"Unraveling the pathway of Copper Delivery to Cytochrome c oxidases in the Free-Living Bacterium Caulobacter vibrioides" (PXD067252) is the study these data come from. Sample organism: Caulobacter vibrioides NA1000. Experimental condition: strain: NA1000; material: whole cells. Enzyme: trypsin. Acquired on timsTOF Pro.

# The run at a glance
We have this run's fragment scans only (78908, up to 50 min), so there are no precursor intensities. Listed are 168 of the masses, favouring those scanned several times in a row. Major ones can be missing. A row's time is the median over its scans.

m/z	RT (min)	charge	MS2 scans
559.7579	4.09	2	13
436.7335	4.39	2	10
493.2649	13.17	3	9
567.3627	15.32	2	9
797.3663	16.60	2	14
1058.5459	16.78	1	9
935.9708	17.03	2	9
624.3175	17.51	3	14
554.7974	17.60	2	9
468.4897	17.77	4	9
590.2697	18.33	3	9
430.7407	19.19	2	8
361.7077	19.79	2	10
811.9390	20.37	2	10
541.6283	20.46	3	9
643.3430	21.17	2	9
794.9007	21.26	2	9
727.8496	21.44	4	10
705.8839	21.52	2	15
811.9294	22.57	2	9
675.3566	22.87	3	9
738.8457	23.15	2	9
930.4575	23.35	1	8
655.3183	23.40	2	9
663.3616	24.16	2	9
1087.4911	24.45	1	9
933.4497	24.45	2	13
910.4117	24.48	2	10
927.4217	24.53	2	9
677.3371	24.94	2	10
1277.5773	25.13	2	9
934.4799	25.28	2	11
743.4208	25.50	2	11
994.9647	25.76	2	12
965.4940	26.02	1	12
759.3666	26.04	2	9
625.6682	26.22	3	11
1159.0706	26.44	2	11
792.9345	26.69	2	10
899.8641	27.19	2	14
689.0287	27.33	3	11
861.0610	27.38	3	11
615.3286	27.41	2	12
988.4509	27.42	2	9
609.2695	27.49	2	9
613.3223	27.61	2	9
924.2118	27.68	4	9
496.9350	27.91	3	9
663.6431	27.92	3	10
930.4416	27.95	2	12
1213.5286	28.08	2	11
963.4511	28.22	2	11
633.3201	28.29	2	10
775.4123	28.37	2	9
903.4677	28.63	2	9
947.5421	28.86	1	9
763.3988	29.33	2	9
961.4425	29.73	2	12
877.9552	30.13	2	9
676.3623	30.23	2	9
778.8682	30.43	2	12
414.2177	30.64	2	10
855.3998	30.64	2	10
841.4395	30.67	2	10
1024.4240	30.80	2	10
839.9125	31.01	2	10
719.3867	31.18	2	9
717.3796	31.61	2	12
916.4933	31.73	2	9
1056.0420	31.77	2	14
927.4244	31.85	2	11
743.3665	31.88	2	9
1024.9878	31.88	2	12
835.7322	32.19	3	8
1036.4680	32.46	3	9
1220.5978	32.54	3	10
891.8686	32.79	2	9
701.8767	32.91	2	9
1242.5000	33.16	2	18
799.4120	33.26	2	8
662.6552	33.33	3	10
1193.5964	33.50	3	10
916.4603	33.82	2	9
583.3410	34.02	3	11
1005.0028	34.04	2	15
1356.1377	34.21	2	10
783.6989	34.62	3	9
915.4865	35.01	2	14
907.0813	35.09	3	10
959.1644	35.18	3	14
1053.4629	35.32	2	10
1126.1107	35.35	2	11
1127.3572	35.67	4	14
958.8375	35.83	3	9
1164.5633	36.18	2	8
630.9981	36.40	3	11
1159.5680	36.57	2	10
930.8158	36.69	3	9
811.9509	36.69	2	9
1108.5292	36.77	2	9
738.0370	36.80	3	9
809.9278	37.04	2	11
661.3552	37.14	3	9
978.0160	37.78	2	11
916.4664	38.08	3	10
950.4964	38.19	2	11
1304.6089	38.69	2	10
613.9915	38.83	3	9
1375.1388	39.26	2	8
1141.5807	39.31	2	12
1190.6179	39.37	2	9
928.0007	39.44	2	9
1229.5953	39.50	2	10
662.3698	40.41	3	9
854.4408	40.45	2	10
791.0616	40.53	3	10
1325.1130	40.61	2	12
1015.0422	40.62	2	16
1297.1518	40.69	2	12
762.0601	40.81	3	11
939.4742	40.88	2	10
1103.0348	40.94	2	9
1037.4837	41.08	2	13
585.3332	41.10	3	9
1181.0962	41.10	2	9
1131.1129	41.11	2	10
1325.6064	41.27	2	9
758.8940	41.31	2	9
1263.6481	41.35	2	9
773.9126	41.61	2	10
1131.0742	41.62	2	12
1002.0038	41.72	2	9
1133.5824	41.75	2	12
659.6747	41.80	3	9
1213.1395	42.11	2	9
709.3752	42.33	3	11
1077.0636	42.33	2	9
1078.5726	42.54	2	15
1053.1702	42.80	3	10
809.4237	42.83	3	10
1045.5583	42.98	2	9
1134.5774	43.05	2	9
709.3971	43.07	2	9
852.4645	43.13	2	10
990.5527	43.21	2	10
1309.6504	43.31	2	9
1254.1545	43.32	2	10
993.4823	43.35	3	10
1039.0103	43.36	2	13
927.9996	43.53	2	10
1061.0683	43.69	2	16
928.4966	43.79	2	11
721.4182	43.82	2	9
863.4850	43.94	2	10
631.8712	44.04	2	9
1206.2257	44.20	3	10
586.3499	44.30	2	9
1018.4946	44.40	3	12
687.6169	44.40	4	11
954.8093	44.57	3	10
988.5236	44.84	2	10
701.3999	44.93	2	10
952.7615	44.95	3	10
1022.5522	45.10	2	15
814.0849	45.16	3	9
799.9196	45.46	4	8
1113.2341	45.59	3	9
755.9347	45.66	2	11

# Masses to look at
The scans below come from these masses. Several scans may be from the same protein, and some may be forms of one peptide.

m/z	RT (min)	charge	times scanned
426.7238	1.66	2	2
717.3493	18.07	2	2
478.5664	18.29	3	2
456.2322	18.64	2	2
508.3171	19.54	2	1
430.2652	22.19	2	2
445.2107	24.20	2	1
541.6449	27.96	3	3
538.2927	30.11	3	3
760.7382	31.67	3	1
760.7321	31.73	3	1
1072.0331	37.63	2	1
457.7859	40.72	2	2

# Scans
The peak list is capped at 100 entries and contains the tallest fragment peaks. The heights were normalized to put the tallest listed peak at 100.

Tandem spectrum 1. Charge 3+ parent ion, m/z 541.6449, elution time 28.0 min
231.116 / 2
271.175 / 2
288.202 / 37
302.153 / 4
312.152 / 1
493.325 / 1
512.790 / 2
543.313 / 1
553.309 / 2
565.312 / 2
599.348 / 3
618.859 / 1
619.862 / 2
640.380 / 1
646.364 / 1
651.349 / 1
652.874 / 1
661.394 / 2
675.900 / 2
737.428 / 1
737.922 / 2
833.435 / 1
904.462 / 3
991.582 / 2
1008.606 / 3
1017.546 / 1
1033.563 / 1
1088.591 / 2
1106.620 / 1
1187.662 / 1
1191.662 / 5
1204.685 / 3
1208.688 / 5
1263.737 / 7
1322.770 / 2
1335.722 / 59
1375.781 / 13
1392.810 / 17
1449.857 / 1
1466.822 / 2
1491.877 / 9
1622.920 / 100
Fragment assignments: 288.202 -> y2, 599.348 -> y5, 1008.606 -> y8, 1208.688 -> y10, 661.394 -> y11^2, 1392.810 -> y12, 1491.877 -> y13, 231.116 -> b2, 302.153 -> b3, 512.790 -> b9^2, 1335.722 -> b12, 271.175 -> y2-NH3, 991.582 -> y8-NH3, 1191.662 -> y10-NH3, 652.874 -> y11-NH3^2, 1375.781 -> y12-NH3, 737.922 -> y13-NH3^2, 1622.920 -> parent, 565.312 -> internal PRPVD
Peptide: MVAIAERPRPVDIR (0.99)

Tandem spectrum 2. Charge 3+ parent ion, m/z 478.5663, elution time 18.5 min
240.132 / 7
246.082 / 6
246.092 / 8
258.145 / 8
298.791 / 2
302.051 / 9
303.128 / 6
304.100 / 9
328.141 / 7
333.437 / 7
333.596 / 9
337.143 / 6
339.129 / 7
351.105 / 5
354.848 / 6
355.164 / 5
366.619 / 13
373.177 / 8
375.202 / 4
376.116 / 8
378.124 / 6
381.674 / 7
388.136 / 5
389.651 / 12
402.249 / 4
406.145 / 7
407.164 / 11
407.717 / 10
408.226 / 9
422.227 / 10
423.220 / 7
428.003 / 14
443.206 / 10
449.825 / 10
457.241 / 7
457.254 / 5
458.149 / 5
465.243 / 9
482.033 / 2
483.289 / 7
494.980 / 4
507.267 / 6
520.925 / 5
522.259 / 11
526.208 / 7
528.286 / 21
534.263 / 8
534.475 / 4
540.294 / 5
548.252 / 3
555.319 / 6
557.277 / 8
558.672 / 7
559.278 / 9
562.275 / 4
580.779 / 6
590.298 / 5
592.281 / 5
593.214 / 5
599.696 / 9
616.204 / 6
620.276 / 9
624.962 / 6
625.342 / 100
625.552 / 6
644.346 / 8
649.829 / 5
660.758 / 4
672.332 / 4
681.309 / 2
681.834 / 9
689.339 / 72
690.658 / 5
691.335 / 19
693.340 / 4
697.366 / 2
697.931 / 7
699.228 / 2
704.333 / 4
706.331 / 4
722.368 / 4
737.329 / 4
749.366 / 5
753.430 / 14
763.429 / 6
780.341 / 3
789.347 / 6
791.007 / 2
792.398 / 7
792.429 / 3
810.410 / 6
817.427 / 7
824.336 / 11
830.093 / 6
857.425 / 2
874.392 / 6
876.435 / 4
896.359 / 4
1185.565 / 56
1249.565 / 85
Fragment assignments: 592.281 -> y5, 689.339 -> y6, 817.427 -> y7, 1249.565 -> y11, 681.834 -> y12^2, 373.177 -> b7^2, 528.286 -> y5-CH4SO, 625.342 -> y6-CH4SO, 753.430 -> y7-CH4SO, 522.259 -> y9-H2O^2, 1185.565 -> y11-CH4SO, 649.829 -> y12-CH4SO^2, 548.252 -> b11-NH3^2, 376.116 -> internal MDE
Peptide: AIGMDEKPAQAM[+15.9949]R (0.85)

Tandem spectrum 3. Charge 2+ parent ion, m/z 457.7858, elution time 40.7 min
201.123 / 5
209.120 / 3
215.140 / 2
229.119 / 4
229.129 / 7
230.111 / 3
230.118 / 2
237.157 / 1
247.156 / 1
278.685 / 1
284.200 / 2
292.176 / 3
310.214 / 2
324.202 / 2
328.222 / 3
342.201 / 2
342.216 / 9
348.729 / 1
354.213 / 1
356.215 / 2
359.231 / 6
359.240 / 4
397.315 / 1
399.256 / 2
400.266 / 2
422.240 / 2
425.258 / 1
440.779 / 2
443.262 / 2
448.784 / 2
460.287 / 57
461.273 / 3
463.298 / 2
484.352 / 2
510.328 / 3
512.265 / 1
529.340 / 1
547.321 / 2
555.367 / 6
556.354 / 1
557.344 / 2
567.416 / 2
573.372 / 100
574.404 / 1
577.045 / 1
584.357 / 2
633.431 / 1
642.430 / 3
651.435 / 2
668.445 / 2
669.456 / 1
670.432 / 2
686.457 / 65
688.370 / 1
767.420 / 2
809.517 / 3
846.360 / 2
Fragment assignments: 359.240 -> y3, 460.287 -> y4, 573.372 -> y5, 686.457 -> y6, 229.119 -> b2, 342.201 -> b3, 229.129 -> y2-NH3, 342.216 -> y3-NH3, 443.262 -> y4-NH3, 555.367 -> y5-H2O, 556.354 -> y5-NH3, 668.445 -> y6-H2O, 201.123 -> a2, 448.784 -> parent-H2O^2, 215.140 -> internal LT, 310.214 -> internal LLT-H2O, 328.222 -> internal LLT
Peptide: DLLLTLAR (0.99)

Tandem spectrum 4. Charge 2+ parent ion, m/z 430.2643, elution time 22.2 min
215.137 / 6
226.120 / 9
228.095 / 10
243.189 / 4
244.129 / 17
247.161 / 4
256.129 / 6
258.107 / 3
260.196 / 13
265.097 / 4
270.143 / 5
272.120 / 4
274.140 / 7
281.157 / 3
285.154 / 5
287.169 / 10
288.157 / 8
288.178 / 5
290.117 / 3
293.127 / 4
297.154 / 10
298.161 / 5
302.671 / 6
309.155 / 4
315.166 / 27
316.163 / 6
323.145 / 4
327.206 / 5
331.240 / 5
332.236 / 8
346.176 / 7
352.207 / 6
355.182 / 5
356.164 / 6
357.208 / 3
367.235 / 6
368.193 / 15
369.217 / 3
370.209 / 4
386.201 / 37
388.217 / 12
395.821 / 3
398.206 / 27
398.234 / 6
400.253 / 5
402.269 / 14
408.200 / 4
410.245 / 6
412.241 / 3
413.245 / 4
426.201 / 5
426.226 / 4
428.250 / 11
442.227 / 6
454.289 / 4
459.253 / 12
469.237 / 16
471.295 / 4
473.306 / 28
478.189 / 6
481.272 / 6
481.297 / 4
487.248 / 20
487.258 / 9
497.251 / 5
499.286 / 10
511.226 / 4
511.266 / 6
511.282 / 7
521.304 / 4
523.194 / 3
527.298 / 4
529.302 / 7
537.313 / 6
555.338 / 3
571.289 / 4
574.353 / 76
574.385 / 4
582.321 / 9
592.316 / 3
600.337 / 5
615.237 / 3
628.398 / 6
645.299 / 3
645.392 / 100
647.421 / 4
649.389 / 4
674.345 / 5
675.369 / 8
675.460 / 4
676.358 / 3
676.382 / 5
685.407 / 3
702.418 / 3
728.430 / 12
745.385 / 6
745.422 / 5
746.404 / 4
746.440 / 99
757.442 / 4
Fragment assignments: 260.196 -> y2, 402.269 -> y4, 473.306 -> y5, 574.353 -> y6, 645.392 -> y7, 746.440 -> y8, 215.137 -> b2, 529.302 -> b6, 600.337 -> b7, 728.430 -> y8-H2O, 369.217 -> b4-H2O, 511.282 -> b6-H2O, 582.321 -> b7-H2O, 244.129 -> internal ATA, 256.129 -> internal TAT-H2O, 274.140 -> internal TAT, 315.166 -> internal ATAA
Peptide: LTATAAAIK (0.99)

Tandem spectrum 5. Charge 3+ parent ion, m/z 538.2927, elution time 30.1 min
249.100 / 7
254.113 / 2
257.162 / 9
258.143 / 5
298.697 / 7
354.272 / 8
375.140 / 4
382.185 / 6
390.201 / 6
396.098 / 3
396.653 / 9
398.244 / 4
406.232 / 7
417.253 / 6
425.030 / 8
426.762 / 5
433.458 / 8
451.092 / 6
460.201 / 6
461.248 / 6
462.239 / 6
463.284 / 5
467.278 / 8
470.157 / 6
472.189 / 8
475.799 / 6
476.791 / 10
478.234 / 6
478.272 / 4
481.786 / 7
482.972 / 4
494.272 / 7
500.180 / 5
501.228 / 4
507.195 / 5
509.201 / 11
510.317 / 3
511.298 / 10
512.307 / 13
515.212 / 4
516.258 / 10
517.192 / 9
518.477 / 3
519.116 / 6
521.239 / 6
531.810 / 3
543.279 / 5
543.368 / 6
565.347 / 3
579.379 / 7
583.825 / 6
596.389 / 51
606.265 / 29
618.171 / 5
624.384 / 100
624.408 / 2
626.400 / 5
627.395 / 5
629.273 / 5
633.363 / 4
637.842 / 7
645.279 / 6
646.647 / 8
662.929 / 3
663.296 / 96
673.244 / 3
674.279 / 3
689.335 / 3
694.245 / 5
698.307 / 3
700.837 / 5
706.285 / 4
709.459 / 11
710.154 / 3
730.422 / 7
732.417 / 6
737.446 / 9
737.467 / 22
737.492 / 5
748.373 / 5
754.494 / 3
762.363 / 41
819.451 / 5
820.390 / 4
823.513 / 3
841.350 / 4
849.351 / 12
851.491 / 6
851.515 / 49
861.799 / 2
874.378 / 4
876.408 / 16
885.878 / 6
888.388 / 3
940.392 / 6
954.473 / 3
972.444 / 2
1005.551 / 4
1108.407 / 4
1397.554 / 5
Fragment assignments: 390.201 -> y3, 606.265 -> y5, 663.296 -> y6, 762.363 -> y7, 876.408 -> y8, 511.298 -> b5, 624.384 -> b6, 737.467 -> b7, 851.515 -> b8, 475.799 -> b9^2, 257.162 -> y2-H2O, 258.143 -> y2-NH3, 501.228 -> y4-H2O, 645.279 -> y6-H2O, 543.279 -> y10-NH3^2, 494.272 -> b5-NH3, 417.253 -> b8-H2O^2, 467.278 -> b9-NH3^2, 596.389 -> a6, 823.513 -> a8, 398.244 -> internal GLLN
Peptide: RPTVGLLNVGSEDQK (0.99)

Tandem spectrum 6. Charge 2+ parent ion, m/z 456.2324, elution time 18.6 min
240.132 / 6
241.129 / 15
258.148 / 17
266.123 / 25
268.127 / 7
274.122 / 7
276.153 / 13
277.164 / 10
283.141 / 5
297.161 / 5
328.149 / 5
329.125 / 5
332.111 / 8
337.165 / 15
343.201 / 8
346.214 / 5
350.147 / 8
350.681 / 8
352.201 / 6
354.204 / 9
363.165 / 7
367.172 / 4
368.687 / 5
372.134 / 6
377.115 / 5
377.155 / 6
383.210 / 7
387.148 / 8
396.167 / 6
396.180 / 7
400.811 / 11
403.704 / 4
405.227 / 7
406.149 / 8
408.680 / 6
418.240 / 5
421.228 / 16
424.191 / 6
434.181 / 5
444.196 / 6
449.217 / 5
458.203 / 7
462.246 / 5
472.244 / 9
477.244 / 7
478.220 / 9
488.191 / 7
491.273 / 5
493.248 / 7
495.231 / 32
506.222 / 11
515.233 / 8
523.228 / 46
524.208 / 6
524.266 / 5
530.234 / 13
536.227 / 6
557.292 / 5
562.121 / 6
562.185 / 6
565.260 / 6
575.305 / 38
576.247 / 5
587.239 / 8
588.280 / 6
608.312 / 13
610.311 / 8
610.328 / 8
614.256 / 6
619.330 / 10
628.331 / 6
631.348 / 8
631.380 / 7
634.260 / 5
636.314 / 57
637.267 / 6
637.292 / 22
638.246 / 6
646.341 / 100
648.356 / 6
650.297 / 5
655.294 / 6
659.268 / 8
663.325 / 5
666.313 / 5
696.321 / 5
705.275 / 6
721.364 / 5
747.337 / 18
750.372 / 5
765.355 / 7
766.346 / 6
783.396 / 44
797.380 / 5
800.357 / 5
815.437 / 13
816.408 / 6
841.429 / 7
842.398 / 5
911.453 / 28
Fragment assignments: 276.153 -> y2, 575.305 -> y5, 646.341 -> y6, 783.396 -> y7, 266.123 -> b3, 337.165 -> b4, 523.228 -> b6, 636.314 -> b7, 765.355 -> b8, 258.148 -> y2-H2O, 557.292 -> y5-H2O, 628.331 -> y6-H2O, 747.337 -> b8-H2O, 495.231 -> a6, 608.312 -> a7
Peptide: AGHAGEIEK (0.99)

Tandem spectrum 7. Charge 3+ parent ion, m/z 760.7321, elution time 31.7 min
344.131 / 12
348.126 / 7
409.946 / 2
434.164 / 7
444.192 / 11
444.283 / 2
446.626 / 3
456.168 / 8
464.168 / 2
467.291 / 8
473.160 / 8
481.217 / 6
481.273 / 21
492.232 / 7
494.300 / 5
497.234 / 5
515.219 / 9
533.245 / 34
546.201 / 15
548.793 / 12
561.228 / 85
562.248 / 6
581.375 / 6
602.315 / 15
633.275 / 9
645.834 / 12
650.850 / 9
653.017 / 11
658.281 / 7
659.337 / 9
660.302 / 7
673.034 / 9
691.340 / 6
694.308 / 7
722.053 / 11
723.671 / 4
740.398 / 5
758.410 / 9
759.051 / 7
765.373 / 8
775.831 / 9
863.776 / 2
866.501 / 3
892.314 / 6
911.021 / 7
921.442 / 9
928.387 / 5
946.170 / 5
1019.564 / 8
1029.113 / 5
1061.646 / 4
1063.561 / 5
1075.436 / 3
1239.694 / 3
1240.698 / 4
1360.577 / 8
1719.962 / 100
Fragment assignments: 602.315 -> y6, 659.337 -> y7, 758.410 -> y8, 1239.694 -> y13, 1719.962 -> y18, 348.126 -> b3, 561.228 -> b5, 658.281 -> b6, 740.398 -> y8-H2O, 497.234 -> b5-CH4SO, 691.340 -> b7-CH4SO, 645.834 -> b13-H2O^2, 1240.698 -> y13 M+1
Peptide: AEM[+15.9949]NVPPSAKPGLTIVGAGPETK (0.90)

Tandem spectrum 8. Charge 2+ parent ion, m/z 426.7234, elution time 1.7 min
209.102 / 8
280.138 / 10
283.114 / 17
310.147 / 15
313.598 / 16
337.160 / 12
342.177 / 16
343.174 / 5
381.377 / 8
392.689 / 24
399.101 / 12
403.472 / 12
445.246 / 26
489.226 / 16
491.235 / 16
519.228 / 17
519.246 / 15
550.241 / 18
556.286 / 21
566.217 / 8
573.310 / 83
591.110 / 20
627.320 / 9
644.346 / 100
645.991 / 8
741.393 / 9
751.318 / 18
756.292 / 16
Fragment assignments: 445.246 -> y5, 573.310 -> y6, 644.346 -> y7, 209.102 -> b2, 280.138 -> b3, 556.286 -> y6-NH3, 627.320 -> y7-NH3, 337.160 -> internal HAQ, 342.177 -> internal AQAA
Peptide: AHAQAAGAR (0.90)

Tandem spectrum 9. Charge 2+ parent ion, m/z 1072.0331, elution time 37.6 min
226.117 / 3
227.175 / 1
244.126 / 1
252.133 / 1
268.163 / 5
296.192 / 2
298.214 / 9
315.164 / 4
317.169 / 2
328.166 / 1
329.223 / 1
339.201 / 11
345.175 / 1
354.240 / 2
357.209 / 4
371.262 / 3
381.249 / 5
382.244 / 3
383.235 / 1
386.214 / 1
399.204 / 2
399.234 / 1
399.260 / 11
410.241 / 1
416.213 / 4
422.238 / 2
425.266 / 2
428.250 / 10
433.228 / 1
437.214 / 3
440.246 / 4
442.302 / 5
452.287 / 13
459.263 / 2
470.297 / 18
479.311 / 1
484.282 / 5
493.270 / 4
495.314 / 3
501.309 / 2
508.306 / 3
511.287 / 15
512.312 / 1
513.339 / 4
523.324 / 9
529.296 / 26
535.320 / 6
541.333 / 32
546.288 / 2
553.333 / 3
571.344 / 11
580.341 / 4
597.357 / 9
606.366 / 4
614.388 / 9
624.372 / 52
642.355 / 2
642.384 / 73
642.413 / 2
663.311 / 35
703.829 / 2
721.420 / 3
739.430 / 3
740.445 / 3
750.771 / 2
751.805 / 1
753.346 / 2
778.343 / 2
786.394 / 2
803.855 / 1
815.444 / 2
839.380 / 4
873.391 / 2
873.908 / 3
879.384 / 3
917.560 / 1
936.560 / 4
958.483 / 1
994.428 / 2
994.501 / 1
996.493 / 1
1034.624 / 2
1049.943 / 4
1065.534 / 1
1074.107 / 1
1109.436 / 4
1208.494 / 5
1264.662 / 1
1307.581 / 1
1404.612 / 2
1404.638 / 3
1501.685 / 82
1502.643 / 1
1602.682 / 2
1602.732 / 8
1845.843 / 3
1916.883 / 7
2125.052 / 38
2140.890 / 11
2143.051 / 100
Fragment assignments: 437.214 -> y3, 663.311 -> y5, 778.343 -> y6, 879.384 -> y7, 994.428 -> y8, 1109.436 -> y9, 1208.494 -> y10, 1307.581 -> y11, 1404.638 -> y12, 1501.685 -> y13, 1602.732 -> y14, 1845.843 -> y17, 1916.883 -> y18, 227.175 -> b2, 298.214 -> b3, 399.260 -> b4, 470.297 -> b5, 541.333 -> b6, 642.384 -> b7, 739.430 -> b8, 1034.624 -> b11, 1264.662 -> b13, 381.249 -> b4-H2O, 452.287 -> b5-H2O, 523.324 -> b6-H2O, 624.372 -> b7-H2O, 721.420 -> b8-H2O, 917.560 -> b10-H2O, 371.262 -> a4, 442.302 -> a5, 513.339 -> a6, 614.388 -> a7, 2143.051 -> parent, 315.164 -> internal ATAA, 345.175 -> internal TAAT
Peptide: LIATAATPPVVDDTDPEFDR (0.99)

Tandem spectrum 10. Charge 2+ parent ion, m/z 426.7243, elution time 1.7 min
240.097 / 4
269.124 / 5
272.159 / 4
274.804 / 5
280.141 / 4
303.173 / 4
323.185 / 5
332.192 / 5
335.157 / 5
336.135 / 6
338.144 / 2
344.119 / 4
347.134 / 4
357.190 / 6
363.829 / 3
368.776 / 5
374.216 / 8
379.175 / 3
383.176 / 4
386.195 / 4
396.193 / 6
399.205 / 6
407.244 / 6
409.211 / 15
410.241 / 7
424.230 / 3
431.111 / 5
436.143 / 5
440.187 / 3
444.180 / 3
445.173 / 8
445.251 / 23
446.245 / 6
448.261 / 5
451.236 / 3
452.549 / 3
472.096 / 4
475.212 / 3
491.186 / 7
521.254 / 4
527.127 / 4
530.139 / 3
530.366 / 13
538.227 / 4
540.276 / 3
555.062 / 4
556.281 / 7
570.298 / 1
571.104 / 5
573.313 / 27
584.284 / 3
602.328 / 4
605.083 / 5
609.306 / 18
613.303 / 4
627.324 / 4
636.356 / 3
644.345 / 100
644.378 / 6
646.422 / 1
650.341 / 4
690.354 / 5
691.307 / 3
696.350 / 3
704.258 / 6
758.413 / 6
Same precursor as scan 8 and at about the same time. The peaks in common include scan 8's b3, y5, y6 and y7.
Fragment assignments: 303.173 -> y3, 374.216 -> y4, 445.251 -> y5, 573.313 -> y6, 644.345 -> y7, 280.141 -> b3, 357.190 -> y4-NH3, 556.281 -> y6-NH3, 627.324 -> y7-NH3
Peptide: AHAQAAGAR (0.99)

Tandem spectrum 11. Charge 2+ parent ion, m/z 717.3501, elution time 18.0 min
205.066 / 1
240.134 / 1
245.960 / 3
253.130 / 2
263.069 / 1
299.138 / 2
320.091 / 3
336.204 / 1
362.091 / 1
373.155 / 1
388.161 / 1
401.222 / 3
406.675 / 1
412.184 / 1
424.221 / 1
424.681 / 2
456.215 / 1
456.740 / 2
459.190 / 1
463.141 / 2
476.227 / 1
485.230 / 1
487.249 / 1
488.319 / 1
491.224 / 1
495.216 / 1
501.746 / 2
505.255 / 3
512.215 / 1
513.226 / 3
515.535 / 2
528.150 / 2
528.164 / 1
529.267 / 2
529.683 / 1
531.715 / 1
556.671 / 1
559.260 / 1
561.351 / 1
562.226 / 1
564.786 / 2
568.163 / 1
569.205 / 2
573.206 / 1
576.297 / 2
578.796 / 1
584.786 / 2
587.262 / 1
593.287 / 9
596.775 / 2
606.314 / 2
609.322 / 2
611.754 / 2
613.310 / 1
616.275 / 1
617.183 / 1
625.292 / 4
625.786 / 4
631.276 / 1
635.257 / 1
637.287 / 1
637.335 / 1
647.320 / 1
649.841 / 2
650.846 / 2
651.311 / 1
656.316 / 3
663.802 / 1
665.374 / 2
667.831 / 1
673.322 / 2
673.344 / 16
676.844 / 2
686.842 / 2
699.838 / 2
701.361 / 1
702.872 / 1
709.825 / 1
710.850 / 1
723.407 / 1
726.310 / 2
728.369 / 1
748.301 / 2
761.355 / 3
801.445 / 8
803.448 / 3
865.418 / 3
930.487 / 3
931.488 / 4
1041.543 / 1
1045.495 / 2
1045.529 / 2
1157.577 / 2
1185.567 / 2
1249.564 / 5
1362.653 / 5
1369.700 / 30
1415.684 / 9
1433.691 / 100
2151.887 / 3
Fragment assignments: 505.255 -> y4, 576.297 -> y5, 673.344 -> y6, 801.445 -> y7, 401.222 -> y7^2, 930.487 -> y8, 1045.495 -> y9, 596.775 -> y10^2, 1249.564 -> y11, 625.292 -> y11^2, 1362.653 -> y12, 761.355 -> b7, 487.249 -> y4-H2O, 559.260 -> y5-NH3, 656.316 -> y6-NH3, 456.740 -> y8-H2O^2, 1185.567 -> y11-CH4SO, 593.287 -> y11-CH4SO^2, 616.275 -> y11-H2O^2, 673.322 -> y12-NH3^2, 456.215 -> b9-H2O^2, 1433.691 -> parent, 931.488 -> y8 M+1
Peptide: AIGM[+15.9949]DEKPAQAMR (0.99)

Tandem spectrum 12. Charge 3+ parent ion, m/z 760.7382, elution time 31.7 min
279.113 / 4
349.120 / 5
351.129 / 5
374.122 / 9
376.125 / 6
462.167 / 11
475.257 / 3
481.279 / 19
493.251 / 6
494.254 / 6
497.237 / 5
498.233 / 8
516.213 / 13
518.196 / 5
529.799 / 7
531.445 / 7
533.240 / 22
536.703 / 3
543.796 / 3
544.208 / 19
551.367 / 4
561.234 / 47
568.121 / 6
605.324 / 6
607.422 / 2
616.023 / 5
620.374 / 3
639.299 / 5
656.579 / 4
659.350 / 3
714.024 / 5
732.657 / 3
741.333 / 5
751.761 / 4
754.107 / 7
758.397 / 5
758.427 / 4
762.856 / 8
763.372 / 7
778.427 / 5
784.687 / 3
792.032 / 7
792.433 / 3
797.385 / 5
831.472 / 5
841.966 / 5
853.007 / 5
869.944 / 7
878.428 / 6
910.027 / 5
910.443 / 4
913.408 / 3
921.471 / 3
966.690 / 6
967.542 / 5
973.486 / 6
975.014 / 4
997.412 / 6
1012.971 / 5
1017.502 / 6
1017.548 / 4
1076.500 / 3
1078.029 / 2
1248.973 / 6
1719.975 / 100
Same precursor as scan 7 and at about the same time. Shared peaks include that scan's b5, y8 and y18.
Fragment assignments: 758.397 -> y8, 1719.975 -> y18, 910.027 -> y19^2, 462.167 -> b4, 561.234 -> b5, 913.408 -> b9, 497.237 -> b5-CH4SO, 544.208 -> b5-NH3, 533.240 -> a5, 481.279 -> internal PPSAK
Peptide: AEM[+15.9949]NVPPSAKPGLTIVGAGPETK (0.60)

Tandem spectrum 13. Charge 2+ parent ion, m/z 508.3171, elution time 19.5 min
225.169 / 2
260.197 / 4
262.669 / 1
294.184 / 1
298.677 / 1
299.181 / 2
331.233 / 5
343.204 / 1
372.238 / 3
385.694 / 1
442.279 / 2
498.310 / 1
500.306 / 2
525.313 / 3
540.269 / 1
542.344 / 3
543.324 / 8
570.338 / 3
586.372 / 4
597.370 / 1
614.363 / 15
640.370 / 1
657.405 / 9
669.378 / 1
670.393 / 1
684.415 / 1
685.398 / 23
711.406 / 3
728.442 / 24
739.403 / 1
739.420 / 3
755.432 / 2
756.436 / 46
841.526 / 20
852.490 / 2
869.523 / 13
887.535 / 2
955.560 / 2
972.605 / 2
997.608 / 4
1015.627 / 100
Relative to scan 4, the neutral mass is about 156.11 Da heavier. Recurring here: scan 4's y2. Shifted by that mass: scan 4's b6 to 685.398 (b7 here), b7 to 756.436 (b8 here).
Fragment assignments: 260.197 -> y2, 331.233 -> y3, 442.279 -> b4, 543.324 -> b5, 614.363 -> b6, 685.398 -> b7, 343.204 -> b7^2, 756.436 -> b8, 869.523 -> b9, 841.526 -> y9-H2O, 525.313 -> b5-H2O, 298.677 -> b6-H2O^2, 739.403 -> b8-NH3, 852.490 -> b9-NH3, 586.372 -> a6, 657.405 -> a7, 728.442 -> a8, 1015.627 -> parent
Peptide: RLTATAAAIK (0.99)

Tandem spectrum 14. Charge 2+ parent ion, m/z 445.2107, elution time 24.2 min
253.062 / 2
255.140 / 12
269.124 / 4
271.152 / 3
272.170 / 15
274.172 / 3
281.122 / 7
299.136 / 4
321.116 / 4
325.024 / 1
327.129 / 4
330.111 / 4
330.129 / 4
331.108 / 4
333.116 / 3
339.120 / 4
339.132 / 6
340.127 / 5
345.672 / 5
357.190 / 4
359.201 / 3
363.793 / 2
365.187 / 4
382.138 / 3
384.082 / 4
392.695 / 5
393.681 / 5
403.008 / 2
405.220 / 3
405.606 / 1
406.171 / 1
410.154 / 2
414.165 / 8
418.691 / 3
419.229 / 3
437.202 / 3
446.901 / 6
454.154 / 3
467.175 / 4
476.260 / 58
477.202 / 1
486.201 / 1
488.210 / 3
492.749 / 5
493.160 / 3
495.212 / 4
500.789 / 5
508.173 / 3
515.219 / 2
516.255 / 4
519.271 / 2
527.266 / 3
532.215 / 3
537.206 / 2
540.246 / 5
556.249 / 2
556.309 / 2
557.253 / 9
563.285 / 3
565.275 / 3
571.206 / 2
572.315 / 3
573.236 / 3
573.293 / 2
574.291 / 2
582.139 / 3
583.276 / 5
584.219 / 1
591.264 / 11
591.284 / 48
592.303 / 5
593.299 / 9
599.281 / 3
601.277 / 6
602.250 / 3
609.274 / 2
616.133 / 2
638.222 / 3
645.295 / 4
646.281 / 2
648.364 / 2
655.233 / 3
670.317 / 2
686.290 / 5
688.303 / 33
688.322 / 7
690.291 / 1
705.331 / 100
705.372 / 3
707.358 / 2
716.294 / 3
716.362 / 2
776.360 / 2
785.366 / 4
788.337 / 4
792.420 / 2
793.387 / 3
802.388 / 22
Fragment assignments: 272.170 -> y2, 476.260 -> y4, 591.284 -> y5, 705.331 -> y6, 802.388 -> y7, 299.136 -> b3, 414.165 -> b4, 255.140 -> y2-NH3, 688.303 -> y6-NH3, 785.366 -> y7-NH3, 392.695 -> y7-H2O^2, 281.122 -> b3-H2O, 454.154 -> b5-NH3, 327.129 -> internal PND
Peptide: SPNDGFPR (0.98)

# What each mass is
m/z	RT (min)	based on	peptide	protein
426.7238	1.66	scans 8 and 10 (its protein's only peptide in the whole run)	AHAQAAGAR	Transposase (A0A0H3CCQ4) (rests on one peptide)
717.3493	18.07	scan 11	AIGM[+15.9949]DEKPAQAMR	plsX
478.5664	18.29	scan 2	AIGMDEKPAQAM[+15.9949]R	plsX
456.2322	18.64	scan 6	AGHAGEIEK	valS
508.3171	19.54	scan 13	RLTATAAAIK	plsX
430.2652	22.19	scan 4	LTATAAAIK	plsX
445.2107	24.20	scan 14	SPNDGFPR	Acyl-CoA thioesterase 2 (A0A0H3CDZ4)
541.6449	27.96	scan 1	MVAIAERPRPVDIR	Acyl-CoA thioesterase 2 (A0A0H3CDZ4)
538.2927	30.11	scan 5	RPTVGLLNVGSEDQK	plsX
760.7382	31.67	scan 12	AEM[+15.9949]NVPPSAKPGLTIVGAGPETK (uncertain)	valS, if the peptide is right
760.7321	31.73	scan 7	AEM[+15.9949]NVPPSAKPGLTIVGAGPETK	valS
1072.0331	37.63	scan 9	LIATAATPPVVDDTDPEFDR	Oxacillin resistance-associated protein fmtC (A0A0H3C9V2)
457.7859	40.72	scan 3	DLLLTLAR	valS

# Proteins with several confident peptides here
- Scans 1 and 14: 2 peptides of Acyl-CoA thioesterase 2 (CCNA_03764, A0A0H3CDZ4). These scans cover residues 25-32 and 146-159 of its 284 residues.
- Scans 2, 4, 5, 11 and 13: 4 peptides of Phosphate acyltransferase (plsX, Q9A8I5). These scans cover residues 68-80, 176-190 and 335-344 of its 360 residues.
- Scans 3, 6 and 7: 3 peptides of Valine--tRNA ligase (valS, Q9A8N3). These scans cover residues 768-790, 798-805 and 851-859 of its 906 residues. Scan 12 may belong here too.